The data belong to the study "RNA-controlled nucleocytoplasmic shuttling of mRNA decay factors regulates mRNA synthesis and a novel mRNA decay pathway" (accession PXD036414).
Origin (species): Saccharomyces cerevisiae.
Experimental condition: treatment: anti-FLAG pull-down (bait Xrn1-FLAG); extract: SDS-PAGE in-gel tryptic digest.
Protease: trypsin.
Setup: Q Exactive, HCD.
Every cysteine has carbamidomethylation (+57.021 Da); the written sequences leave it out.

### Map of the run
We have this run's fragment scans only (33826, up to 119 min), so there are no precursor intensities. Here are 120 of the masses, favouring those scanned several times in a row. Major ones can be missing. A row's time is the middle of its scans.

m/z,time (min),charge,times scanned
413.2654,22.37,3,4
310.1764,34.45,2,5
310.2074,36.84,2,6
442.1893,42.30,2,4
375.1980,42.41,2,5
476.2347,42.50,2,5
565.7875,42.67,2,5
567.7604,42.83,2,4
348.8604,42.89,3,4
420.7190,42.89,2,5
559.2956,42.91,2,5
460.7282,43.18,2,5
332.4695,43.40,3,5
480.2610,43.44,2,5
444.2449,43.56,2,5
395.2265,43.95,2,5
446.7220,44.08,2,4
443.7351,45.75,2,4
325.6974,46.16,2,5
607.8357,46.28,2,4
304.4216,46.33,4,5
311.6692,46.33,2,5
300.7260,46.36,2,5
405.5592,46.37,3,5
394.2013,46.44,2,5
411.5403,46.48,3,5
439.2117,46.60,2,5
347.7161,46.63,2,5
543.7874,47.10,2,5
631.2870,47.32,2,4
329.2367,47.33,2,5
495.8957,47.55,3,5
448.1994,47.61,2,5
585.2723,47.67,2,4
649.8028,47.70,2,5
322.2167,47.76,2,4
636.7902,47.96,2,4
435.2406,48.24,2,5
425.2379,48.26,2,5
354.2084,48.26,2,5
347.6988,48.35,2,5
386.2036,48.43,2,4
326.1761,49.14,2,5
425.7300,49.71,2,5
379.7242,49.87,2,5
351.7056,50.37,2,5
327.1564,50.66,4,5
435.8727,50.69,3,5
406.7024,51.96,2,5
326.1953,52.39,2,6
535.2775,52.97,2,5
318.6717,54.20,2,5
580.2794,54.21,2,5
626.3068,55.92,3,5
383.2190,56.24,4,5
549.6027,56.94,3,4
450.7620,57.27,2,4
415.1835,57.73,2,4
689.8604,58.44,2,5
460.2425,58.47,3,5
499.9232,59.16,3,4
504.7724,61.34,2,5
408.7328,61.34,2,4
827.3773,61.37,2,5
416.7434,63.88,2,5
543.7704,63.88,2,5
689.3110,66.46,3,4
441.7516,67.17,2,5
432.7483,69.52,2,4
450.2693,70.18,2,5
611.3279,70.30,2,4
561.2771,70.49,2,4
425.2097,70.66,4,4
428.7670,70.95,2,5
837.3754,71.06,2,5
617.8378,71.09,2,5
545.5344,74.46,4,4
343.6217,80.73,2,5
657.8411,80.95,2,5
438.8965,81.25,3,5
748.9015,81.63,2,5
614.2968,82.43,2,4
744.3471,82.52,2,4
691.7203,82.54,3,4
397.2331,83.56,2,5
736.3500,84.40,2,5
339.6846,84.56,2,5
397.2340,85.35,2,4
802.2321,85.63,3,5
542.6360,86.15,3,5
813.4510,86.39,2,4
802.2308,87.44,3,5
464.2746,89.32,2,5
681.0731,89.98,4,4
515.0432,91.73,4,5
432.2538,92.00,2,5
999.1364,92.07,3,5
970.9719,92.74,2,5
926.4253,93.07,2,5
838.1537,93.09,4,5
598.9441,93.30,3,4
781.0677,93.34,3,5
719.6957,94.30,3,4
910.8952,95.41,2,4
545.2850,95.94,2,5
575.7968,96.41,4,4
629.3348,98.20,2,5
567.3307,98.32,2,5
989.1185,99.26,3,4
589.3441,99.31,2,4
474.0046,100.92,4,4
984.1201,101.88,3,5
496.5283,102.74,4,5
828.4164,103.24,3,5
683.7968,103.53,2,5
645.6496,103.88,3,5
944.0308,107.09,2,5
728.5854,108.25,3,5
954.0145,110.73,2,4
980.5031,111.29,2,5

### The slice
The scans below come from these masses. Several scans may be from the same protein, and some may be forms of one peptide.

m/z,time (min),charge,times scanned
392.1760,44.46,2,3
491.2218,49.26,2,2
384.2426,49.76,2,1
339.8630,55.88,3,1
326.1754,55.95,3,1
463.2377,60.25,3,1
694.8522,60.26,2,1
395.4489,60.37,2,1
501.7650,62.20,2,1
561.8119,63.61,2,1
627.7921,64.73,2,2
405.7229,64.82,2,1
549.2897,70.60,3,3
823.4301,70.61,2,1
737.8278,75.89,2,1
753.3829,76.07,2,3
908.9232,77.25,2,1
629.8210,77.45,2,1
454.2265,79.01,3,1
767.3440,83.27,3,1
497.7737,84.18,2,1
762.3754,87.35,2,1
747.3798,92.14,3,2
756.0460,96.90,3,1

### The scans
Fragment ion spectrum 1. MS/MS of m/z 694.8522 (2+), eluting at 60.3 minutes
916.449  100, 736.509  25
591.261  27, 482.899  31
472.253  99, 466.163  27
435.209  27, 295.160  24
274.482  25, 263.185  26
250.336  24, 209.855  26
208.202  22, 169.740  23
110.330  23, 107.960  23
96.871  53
Annotated peaks:
ion	m/z
y10	916.449
b4	472.253
Rank 1: SRLDPALGGGSSDR picked at isotope +1 (0.60)

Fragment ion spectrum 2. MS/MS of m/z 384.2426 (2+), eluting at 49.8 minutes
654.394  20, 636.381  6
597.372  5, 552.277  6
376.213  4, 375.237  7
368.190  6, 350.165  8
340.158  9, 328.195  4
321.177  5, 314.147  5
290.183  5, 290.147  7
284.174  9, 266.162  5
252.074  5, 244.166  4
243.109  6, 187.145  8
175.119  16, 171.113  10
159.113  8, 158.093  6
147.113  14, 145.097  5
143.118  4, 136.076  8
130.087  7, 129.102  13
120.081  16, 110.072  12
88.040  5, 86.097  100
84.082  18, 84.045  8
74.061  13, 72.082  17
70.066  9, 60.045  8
Annotated peaks:
ion	m/z
y1	147.113
y2	284.174
y5	597.372
y6	654.394
b2	171.113
y1-18	129.102
y1-17	130.087
y2-18	266.162
y5-18^2	290.183
y6-18	636.381
a2	143.118
a3	244.166
precursor-18^2	375.237
immonium V	72.082
immonium T	74.061
immonium K-17	84.082
immonium L/I	86.097
immonium H	110.072
Rank 1: IGTIVHK (0.95)

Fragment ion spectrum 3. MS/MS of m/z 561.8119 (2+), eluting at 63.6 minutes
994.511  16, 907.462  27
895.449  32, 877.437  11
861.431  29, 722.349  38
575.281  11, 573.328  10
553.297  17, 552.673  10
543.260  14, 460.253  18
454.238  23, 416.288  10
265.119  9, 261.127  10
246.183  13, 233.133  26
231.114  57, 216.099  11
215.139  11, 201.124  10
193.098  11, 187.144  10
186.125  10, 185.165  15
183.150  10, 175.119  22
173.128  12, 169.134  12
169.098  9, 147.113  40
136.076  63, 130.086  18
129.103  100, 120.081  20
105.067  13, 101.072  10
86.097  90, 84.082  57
Annotated peaks:
ion	m/z
y1	147.113
y2	246.183
y4	416.288
y8	895.449
y9	994.511
b8	877.437
y1-18	129.103
y1-17	130.086
b5-17	575.281
precursor-17^2	553.297
immonium K-17	84.082
immonium L/I	86.097
immonium Y	136.076
Rank 1: KVSNYDGLVK (0.99)

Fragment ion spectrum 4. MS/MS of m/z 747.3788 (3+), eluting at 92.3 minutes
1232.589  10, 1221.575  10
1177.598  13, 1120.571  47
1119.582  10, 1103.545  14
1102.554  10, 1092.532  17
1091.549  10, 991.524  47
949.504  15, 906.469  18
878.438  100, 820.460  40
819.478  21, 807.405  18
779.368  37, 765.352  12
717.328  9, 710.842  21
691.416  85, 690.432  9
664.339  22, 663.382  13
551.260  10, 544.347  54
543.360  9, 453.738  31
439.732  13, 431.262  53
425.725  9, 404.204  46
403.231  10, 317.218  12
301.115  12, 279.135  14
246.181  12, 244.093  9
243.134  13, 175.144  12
Annotated peaks: no ion series assigned
Rank 1: unknown

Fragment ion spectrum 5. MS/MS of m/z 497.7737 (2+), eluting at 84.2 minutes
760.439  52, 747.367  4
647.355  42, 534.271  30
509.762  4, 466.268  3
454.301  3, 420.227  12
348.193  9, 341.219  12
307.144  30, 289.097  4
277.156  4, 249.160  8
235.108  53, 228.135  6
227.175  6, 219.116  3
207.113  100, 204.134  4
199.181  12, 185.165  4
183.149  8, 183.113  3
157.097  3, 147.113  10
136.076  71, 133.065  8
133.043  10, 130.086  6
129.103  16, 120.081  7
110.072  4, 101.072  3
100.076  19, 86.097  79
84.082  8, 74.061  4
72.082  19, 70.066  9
Annotated peaks:
ion	m/z
y1	147.113
y2	307.144
y3	420.227
y4	534.271
y5	647.355
y6	760.439
b2	235.108
b3	348.193
y1-18	129.103
y1-17	130.086
a2	207.113
internal-LL-28	199.181
internal-LL	227.175
internal-LN	228.135
internal-YL-28	249.160
internal-YL	277.156
internal-LLN	341.219
internal-LLNI	454.301
immonium K-17	84.082
immonium L/I	86.097
immonium C(cam)	133.043
immonium Y	136.076
Rank 1: AYLLNICK (0.99)

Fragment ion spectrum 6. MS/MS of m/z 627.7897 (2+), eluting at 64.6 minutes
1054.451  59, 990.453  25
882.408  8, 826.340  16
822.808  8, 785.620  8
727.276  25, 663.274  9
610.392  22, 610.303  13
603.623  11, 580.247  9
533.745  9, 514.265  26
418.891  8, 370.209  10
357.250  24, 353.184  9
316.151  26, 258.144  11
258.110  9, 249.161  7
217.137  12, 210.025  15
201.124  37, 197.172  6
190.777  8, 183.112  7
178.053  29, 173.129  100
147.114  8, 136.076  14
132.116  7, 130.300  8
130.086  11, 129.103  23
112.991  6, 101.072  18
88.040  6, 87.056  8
Annotated peaks:
ion	m/z
y1	147.114
y5	580.247
y6	727.276
y7	826.340
y9	1054.451
b2	201.124
b3	316.151
y1-18	129.103
y1-17	130.086
y2-18	258.144
y6-64	663.274
y9-64	990.453
b2-18	183.112
a2	173.129
immonium D	88.040
Rank 1: TVDLVM[Oxidation]SCGEK (0.99)

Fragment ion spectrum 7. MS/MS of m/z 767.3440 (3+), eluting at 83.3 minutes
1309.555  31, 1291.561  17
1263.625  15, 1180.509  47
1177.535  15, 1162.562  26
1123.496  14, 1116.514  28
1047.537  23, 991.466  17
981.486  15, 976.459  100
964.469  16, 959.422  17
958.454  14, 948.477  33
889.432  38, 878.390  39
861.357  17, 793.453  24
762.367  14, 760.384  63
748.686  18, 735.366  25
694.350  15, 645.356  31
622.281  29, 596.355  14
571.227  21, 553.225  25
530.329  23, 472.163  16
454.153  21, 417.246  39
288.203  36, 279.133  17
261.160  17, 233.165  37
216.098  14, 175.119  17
Annotated peaks:
ion	m/z
y1	175.119
y2	288.203
y3	417.246
y4	530.329
y5	645.356
y6	760.384
y7	889.432
y8	976.459
y9	1123.496
y10	1180.509
y11	1309.555
b2	261.160
b7	878.390
b8	991.466
b10	1177.535
y8-18	958.454
y8-17	959.422
y10-64	1116.514
b7-17	861.357
a2	233.165
internal-SQ	216.098
Rank 1: FIQNCSQIEGM[Oxidation]SEDDIELR (0.99)

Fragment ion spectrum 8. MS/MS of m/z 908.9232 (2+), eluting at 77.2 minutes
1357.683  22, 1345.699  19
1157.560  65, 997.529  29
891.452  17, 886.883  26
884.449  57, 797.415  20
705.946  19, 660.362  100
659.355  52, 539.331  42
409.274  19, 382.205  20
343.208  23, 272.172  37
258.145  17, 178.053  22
Annotated peaks:
ion	m/z
y2	272.172
y3	343.208
y5	539.331
y7	797.415
y8	884.449
y9	997.529
y10	1157.560
y12	1357.683
Rank 1: GQNCSICLSEEPVAPR (0.99)

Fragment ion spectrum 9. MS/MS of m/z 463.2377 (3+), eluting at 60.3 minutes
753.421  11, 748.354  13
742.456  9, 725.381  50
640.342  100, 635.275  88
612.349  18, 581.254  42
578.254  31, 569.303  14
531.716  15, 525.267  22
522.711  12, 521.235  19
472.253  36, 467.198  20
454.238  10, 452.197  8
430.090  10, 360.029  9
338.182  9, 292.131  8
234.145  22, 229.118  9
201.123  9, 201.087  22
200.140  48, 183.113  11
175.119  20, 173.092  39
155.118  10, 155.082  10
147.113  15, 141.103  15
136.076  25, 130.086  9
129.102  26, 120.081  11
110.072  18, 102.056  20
Annotated peaks:
ion	m/z
y1	175.119
y5	521.235
y6	578.254
y7	635.275
y8	748.354
b4	472.253
b5	569.303
b6	640.342
b7	753.421
b4-18	454.238
a6	612.349
Rank 1: SRLDPALGGGSSDR (0.99)

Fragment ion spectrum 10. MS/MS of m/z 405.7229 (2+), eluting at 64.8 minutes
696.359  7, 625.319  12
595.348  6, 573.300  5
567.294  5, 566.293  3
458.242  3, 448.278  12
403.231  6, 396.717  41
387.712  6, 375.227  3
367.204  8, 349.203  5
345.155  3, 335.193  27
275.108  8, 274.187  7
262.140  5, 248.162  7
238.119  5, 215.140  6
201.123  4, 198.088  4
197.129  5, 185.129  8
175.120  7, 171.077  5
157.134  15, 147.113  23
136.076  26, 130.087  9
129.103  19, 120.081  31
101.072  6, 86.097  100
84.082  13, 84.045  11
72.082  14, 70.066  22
Annotated peaks:
ion	m/z
y1	147.113
y2	248.162
y3	335.193
y4	448.278
y5	595.348
y1-18	129.103
y1-17	130.087
b2-18	198.088
b3-18	345.155
b4-18	458.242
a1	101.072
precursor-18^2	396.717
internal-LS	201.123
immonium Q-17	84.045
immonium K-17	84.082
immonium L/I	86.097
immonium F	120.081
Rank 1: QSFLSTK (0.99)

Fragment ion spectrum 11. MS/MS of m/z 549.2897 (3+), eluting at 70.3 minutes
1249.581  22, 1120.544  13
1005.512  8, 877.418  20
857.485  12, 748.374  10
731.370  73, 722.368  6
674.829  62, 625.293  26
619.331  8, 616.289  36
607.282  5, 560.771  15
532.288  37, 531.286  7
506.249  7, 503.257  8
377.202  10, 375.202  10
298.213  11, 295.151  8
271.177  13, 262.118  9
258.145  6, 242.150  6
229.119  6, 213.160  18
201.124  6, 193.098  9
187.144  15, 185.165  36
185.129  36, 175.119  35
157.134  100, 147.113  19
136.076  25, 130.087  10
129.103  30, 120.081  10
Annotated peaks:
ion	m/z
y1	147.113
y5	619.331
y6	748.374
y9	1120.544
y9^2	560.771
y12^2	731.370
b2	185.129
y1-18	129.103
y1-17	130.087
y2-17	201.124
y12-18^2	722.368
a2	157.134
Rank 1: AIDIIEKDETWNAK (0.80); or AIIDIEKDETWNAK (0.05)
The peaks leave doubt about the order of one residue pair.

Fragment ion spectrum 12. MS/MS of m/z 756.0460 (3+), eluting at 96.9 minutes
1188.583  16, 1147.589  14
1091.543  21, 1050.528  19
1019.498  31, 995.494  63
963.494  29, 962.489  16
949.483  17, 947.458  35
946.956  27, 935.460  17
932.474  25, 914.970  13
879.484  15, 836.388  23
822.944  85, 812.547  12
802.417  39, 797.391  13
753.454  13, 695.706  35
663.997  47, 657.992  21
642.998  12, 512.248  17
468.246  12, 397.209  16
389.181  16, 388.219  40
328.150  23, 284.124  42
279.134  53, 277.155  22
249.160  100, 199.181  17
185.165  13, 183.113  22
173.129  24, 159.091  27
Annotated peaks:
ion	m/z
y4	388.219
y8	802.417
y9	949.483
y10	1050.528
y15^2	797.391
y19^2	995.494
y19^3	663.997
b2	277.155
b9	932.474
y19-64^2	963.494
a2	249.160
internal-PGE	284.124
internal-IPGE	397.209
internal-PGEIA	468.246
Rank 1: YIPGEIASTFHTFPVM[Oxidation]APGSK (0.90)

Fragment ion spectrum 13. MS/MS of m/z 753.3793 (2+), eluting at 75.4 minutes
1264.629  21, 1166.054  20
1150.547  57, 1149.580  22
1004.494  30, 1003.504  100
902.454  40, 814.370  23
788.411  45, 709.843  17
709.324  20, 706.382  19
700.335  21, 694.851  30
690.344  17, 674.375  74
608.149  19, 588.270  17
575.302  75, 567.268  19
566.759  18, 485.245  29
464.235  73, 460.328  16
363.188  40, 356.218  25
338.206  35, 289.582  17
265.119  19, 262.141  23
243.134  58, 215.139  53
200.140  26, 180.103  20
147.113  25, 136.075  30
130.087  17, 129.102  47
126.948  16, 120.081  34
Annotated peaks:
ion	m/z
y1	147.113
y2	262.141
y3	363.188
y4	464.235
y6	674.375
y7	788.411
y8	902.454
y9	1003.504
y10	1150.547
b2	243.134
b3	356.218
y1-18	129.102
y1-17	130.087
y10-18^2	566.759
y10-17^2	567.268
b3-18	338.206
b4-18	485.245
b6-18	700.335
b7-18	814.370
a2	215.139
Rank 1: ELLM[Oxidation]TNNPITTDK (0.99)

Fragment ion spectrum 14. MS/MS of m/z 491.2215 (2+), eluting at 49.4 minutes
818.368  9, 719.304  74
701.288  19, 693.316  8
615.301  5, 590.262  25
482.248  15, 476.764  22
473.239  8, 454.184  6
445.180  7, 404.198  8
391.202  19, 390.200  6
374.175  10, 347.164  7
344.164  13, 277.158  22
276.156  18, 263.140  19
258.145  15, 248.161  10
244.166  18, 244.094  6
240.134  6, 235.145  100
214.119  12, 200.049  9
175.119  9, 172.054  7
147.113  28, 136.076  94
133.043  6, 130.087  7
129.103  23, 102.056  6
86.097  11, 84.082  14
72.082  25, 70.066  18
Annotated peaks:
ion	m/z
y1	147.113
y2	244.166
y3	404.198
y5	590.262
y6	719.304
y7	818.368
b2	263.140
y1-18	129.103
y1-17	130.087
y6-18	701.288
b3-18	374.175
a2	235.145
immonium P	70.066
immonium V	72.082
immonium K-17	84.082
immonium E	102.056
immonium C(cam)	133.043
immonium Y	136.076
Rank 1: YVEGECPK (0.99)

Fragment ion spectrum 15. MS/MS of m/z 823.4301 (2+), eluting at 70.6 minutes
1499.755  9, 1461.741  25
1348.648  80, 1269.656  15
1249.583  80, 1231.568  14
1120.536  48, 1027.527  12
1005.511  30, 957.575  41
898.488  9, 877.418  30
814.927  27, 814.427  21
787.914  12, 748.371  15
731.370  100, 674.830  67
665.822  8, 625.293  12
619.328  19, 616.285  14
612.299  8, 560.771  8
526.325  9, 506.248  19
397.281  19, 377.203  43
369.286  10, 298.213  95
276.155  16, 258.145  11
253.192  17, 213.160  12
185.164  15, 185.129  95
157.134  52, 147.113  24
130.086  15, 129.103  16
Annotated peaks:
ion	m/z
y1	147.113
y5	619.328
y6	748.371
y9	1120.536
y9^2	560.771
y11	1348.648
y11^2	674.830
y12	1461.741
y12^2	731.370
y13^2	787.914
b2	185.129
b3	298.213
b5	526.325
b8	898.488
b9	1027.527
b13	1499.755
y1-18	129.103
y1-17	130.086
y11-18^2	665.822
a2	157.134
precursor-18^2	814.427
precursor-17^2	814.927
internal-EK	258.145
Rank 1: AIIDIEKDETWNAK (0.70)

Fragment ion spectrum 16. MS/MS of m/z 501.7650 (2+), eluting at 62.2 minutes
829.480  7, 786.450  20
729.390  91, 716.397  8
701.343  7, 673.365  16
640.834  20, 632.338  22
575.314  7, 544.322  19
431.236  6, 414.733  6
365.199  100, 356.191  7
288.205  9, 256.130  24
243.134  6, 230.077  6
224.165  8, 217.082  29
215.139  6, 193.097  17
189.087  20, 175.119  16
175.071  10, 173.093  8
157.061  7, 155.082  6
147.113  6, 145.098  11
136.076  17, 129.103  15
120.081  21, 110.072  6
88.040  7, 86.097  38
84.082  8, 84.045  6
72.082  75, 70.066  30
Annotated peaks:
ion	m/z
y1	175.119
y3	431.236
y4	544.322
y5	673.365
y6	786.450
b2	217.082
a2	189.087
immonium E-18	84.045
immonium L/I	86.097
Rank 1: SELEIQQR (0.95)

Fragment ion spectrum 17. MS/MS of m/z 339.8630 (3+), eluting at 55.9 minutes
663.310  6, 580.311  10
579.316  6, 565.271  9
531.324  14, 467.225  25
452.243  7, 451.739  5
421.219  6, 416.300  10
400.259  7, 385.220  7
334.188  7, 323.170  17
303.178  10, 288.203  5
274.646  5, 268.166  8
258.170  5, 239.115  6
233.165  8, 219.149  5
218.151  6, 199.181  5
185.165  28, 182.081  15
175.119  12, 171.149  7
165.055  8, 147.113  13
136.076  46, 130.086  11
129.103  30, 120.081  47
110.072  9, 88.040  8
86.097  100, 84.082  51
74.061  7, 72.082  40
Annotated peaks:
ion	m/z
y1	147.113
y1^2	74.061
y3	385.220
y4^2	274.646
y5	663.310
y1-18	129.103
y1-17	130.086
precursor-17^3	334.188
immonium K-17	84.082
immonium L/I	86.097
immonium D	88.040
immonium H	110.072
immonium Y	136.076
Rank 1: KILDYTHK (0.98)

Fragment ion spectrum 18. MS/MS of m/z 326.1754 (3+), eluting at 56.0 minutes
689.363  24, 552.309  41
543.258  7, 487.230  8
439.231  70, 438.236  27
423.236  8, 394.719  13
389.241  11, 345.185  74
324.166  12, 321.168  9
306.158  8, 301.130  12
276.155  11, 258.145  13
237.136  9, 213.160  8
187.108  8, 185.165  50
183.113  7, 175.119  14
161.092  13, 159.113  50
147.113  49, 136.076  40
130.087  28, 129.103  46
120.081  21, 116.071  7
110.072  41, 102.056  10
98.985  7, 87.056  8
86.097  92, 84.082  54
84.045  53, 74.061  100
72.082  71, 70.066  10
Annotated peaks:
ion	m/z
y1	147.113
y1^2	74.061
y2	276.155
y3	389.241
y4	552.309
y5	689.363
y5^2	345.185
y6^2	394.719
y7^2	438.236
y1-18	129.103
y1-17	130.087
y2-18	258.145
a2	161.092
internal-SV-28	159.113
internal-SV	187.108
internal-VH	237.136
internal-HY	301.130
internal-SVH-18	306.158
internal-SVH	324.166
internal-SVHY	487.230
internal-HYLE	543.258
immonium V	72.082
immonium E-18	84.045
immonium K-17	84.082
immonium L/I	86.097
immonium E	102.056
immonium H	110.072
immonium Y	136.076
Rank 1: TSVHYLEK (0.99)

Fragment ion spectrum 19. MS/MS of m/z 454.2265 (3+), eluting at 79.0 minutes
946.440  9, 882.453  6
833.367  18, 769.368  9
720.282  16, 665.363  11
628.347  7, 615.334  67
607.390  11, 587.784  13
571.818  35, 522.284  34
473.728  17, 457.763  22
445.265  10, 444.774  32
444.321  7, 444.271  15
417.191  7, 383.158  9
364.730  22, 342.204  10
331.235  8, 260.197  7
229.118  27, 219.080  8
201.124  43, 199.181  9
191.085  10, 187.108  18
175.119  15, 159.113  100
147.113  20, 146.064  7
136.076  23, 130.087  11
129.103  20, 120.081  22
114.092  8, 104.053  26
Annotated peaks:
ion	m/z
y1	147.113
y5	720.282
y6	833.367
y7^2	473.728
y9^2	587.784
b2	187.108
y1-18	129.103
y1-17	130.087
y6-64	769.368
y7-64	882.453
a2	159.113
internal-DIL	342.204
immonium M	104.053
Rank 1: SVDILLEM[Oxidation]CHK (0.99)

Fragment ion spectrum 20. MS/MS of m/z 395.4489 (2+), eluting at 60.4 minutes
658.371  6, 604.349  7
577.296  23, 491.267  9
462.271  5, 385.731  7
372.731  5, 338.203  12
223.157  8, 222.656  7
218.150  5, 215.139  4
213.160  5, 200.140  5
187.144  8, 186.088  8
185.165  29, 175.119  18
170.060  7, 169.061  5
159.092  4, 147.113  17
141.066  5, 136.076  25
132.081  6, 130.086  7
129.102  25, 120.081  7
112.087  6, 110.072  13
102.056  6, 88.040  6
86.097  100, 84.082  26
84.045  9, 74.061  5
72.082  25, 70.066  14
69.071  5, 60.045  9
Annotated peaks: no ion series assigned
Rank 1: unknown

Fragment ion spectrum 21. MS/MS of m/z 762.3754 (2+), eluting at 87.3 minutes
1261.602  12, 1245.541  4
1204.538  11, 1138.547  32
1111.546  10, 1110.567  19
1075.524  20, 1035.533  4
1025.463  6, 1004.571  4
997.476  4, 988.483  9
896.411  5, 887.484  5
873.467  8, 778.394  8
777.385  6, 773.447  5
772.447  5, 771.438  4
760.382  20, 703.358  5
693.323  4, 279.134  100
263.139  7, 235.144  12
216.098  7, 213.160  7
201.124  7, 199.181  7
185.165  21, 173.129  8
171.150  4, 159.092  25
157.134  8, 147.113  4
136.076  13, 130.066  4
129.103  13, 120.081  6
Annotated peaks:
ion	m/z
y1	147.113
y6	703.358
y7	760.382
y8	873.467
y9	988.483
y10	1075.524
y11	1261.602
b2	263.139
y1-18	129.103
a2	235.144
immonium Y	136.076
immonium W	159.092
Rank 1: VYWSDIGGQEELK (0.99)

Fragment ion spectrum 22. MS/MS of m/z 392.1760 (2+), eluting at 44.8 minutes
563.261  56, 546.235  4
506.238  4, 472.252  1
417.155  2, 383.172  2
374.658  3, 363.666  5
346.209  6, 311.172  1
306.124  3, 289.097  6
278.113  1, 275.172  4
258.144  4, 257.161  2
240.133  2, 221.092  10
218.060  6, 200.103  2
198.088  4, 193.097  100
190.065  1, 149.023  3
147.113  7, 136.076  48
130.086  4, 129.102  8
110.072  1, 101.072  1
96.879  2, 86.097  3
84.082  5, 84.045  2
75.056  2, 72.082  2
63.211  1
Annotated peaks:
ion	m/z
y1	147.113
y2	275.172
y3	346.209
y4	506.238
y5	563.261
y6^2	363.666
b2	221.092
b3	278.113
y1-18	129.102
y1-17	130.086
y2-18	257.161
y2-17	258.144
y5-17	546.235
a2	193.097
precursor-18^2	383.172
internal-GC-28	190.065
internal-AQ	200.103
internal-GC	218.060
internal-GCA	289.097
internal-GCAQ	417.155
immonium Q-17	84.045
immonium K-17	84.082
immonium Q	101.072
immonium Y	136.076
Rank 1: GYGCAQK (0.99)

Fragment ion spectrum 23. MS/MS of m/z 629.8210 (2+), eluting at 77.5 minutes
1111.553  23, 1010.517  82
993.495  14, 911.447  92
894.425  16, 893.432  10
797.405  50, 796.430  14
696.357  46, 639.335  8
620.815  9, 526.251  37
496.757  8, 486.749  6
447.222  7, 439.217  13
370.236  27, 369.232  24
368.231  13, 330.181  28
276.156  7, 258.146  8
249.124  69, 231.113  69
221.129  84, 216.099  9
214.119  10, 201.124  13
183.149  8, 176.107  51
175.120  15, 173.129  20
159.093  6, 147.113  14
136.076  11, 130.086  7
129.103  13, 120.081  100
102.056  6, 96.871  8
Annotated peaks:
ion	m/z
y1	147.113
y2	276.156
y3	439.217
y4	526.251
y5	639.335
y6	696.357
y7	797.405
y8	911.447
y9	1010.517
b2	249.124
y1-18	129.103
y1-17	130.086
y2-18	258.146
y8-18	893.432
y8-17	894.425
y8-18^2	447.222
y9-17	993.495
y9-18^2	496.757
b2-18	231.113
b3-18	330.181
a2	221.129
precursor-18^2	620.815
internal-TV-28	173.129
internal-TV	201.124
internal-VN	214.119
internal-NT	216.099
immonium E	102.056
immonium F	120.081
immonium Y	136.076
Rank 1: FTVNTGISYEK (0.99)

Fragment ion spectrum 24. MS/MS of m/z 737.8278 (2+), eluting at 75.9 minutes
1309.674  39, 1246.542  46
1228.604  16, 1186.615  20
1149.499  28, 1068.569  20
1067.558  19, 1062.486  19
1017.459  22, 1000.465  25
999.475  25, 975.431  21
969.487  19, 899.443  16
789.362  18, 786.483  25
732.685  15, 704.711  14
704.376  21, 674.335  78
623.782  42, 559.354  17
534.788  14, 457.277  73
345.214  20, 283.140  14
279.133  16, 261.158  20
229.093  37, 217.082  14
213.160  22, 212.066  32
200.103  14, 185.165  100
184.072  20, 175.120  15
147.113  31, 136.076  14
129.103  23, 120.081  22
Annotated peaks:
ion	m/z
y1	147.113
y6	674.335
y7	789.362
y10	1149.499
y11^2	623.782
b2	229.093
y1-18	129.103
b2-17	212.066
Rank 1: NNPSSWDPSDDIK (0.99)

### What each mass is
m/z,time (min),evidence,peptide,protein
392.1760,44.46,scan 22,GYGCAQK,"Trypsin (P00761) of Sus scrofa, a contaminant"
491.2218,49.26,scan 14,YVEGECPK,MES1
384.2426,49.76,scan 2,IGTIVHK,RPS4B
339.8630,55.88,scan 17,KILDYTHK,STO1
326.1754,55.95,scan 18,TSVHYLEK,KAP123
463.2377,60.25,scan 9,SRLDPALGGGSSDR,TIF3
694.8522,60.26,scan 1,SRLDPALGGGSSDR picked at isotope +1 (uncertain),"TIF3, if the peptide is right"
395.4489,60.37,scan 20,no label,-
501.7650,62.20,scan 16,SELEIQQR,TOD6
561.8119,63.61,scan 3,KVSNYDGLVK,MES1
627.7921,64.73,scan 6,TVDLVM[Oxidation]SCGEK,HOM3
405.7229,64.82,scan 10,QSFLSTK,RET2
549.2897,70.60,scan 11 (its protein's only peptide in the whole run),AIDIIEKDETWNAK (uncertain),"REV3, if the peptide is right (rests on one peptide)"
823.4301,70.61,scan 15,AIIDIEKDETWNAK (uncertain),-
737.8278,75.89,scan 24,NNPSSWDPSDDIK,TOD6
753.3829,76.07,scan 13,ELLM[Oxidation]TNNPITTDK,MEX67
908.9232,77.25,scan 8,GQNCSICLSEEPVAPR,MAG2
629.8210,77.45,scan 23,FTVNTGISYEK,KAP123
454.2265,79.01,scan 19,SVDILLEM[Oxidation]CHK,CCT4
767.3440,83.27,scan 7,FIQNCSQIEGM[Oxidation]SEDDIELR,KAP123
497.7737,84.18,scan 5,AYLLNICK,CCT4
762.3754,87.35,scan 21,VYWSDIGGQEELK,AFG2
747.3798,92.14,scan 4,no label,-
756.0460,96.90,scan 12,YIPGEIASTFHTFPVM[Oxidation]APGSK,RNH70

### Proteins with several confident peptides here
- Scans 3 and 14: 2 peptides of Methionine--tRNA ligase, cytoplasmic (MES1, P00958). These scans cover residues 332-339 and 608-617 of its 751 residues.
- Scans 5 and 19: 2 peptides of T-complex protein 1 subunit delta (CCT4, P39078). These scans cover residues 131-141 and 269-276 of its 528 residues.
- Scans 7, 18 and 23: 3 peptides of Importin subunit beta-4 (KAP123, P40069). These scans cover residues 523-549 and 656-666 of its 1113 residues.
- Scans 16 and 24: 2 peptides of Transcriptional regulatory protein TOD6 (TOD6, P34219). These scans cover residues 73-85 and 429-436 of its 525 residues.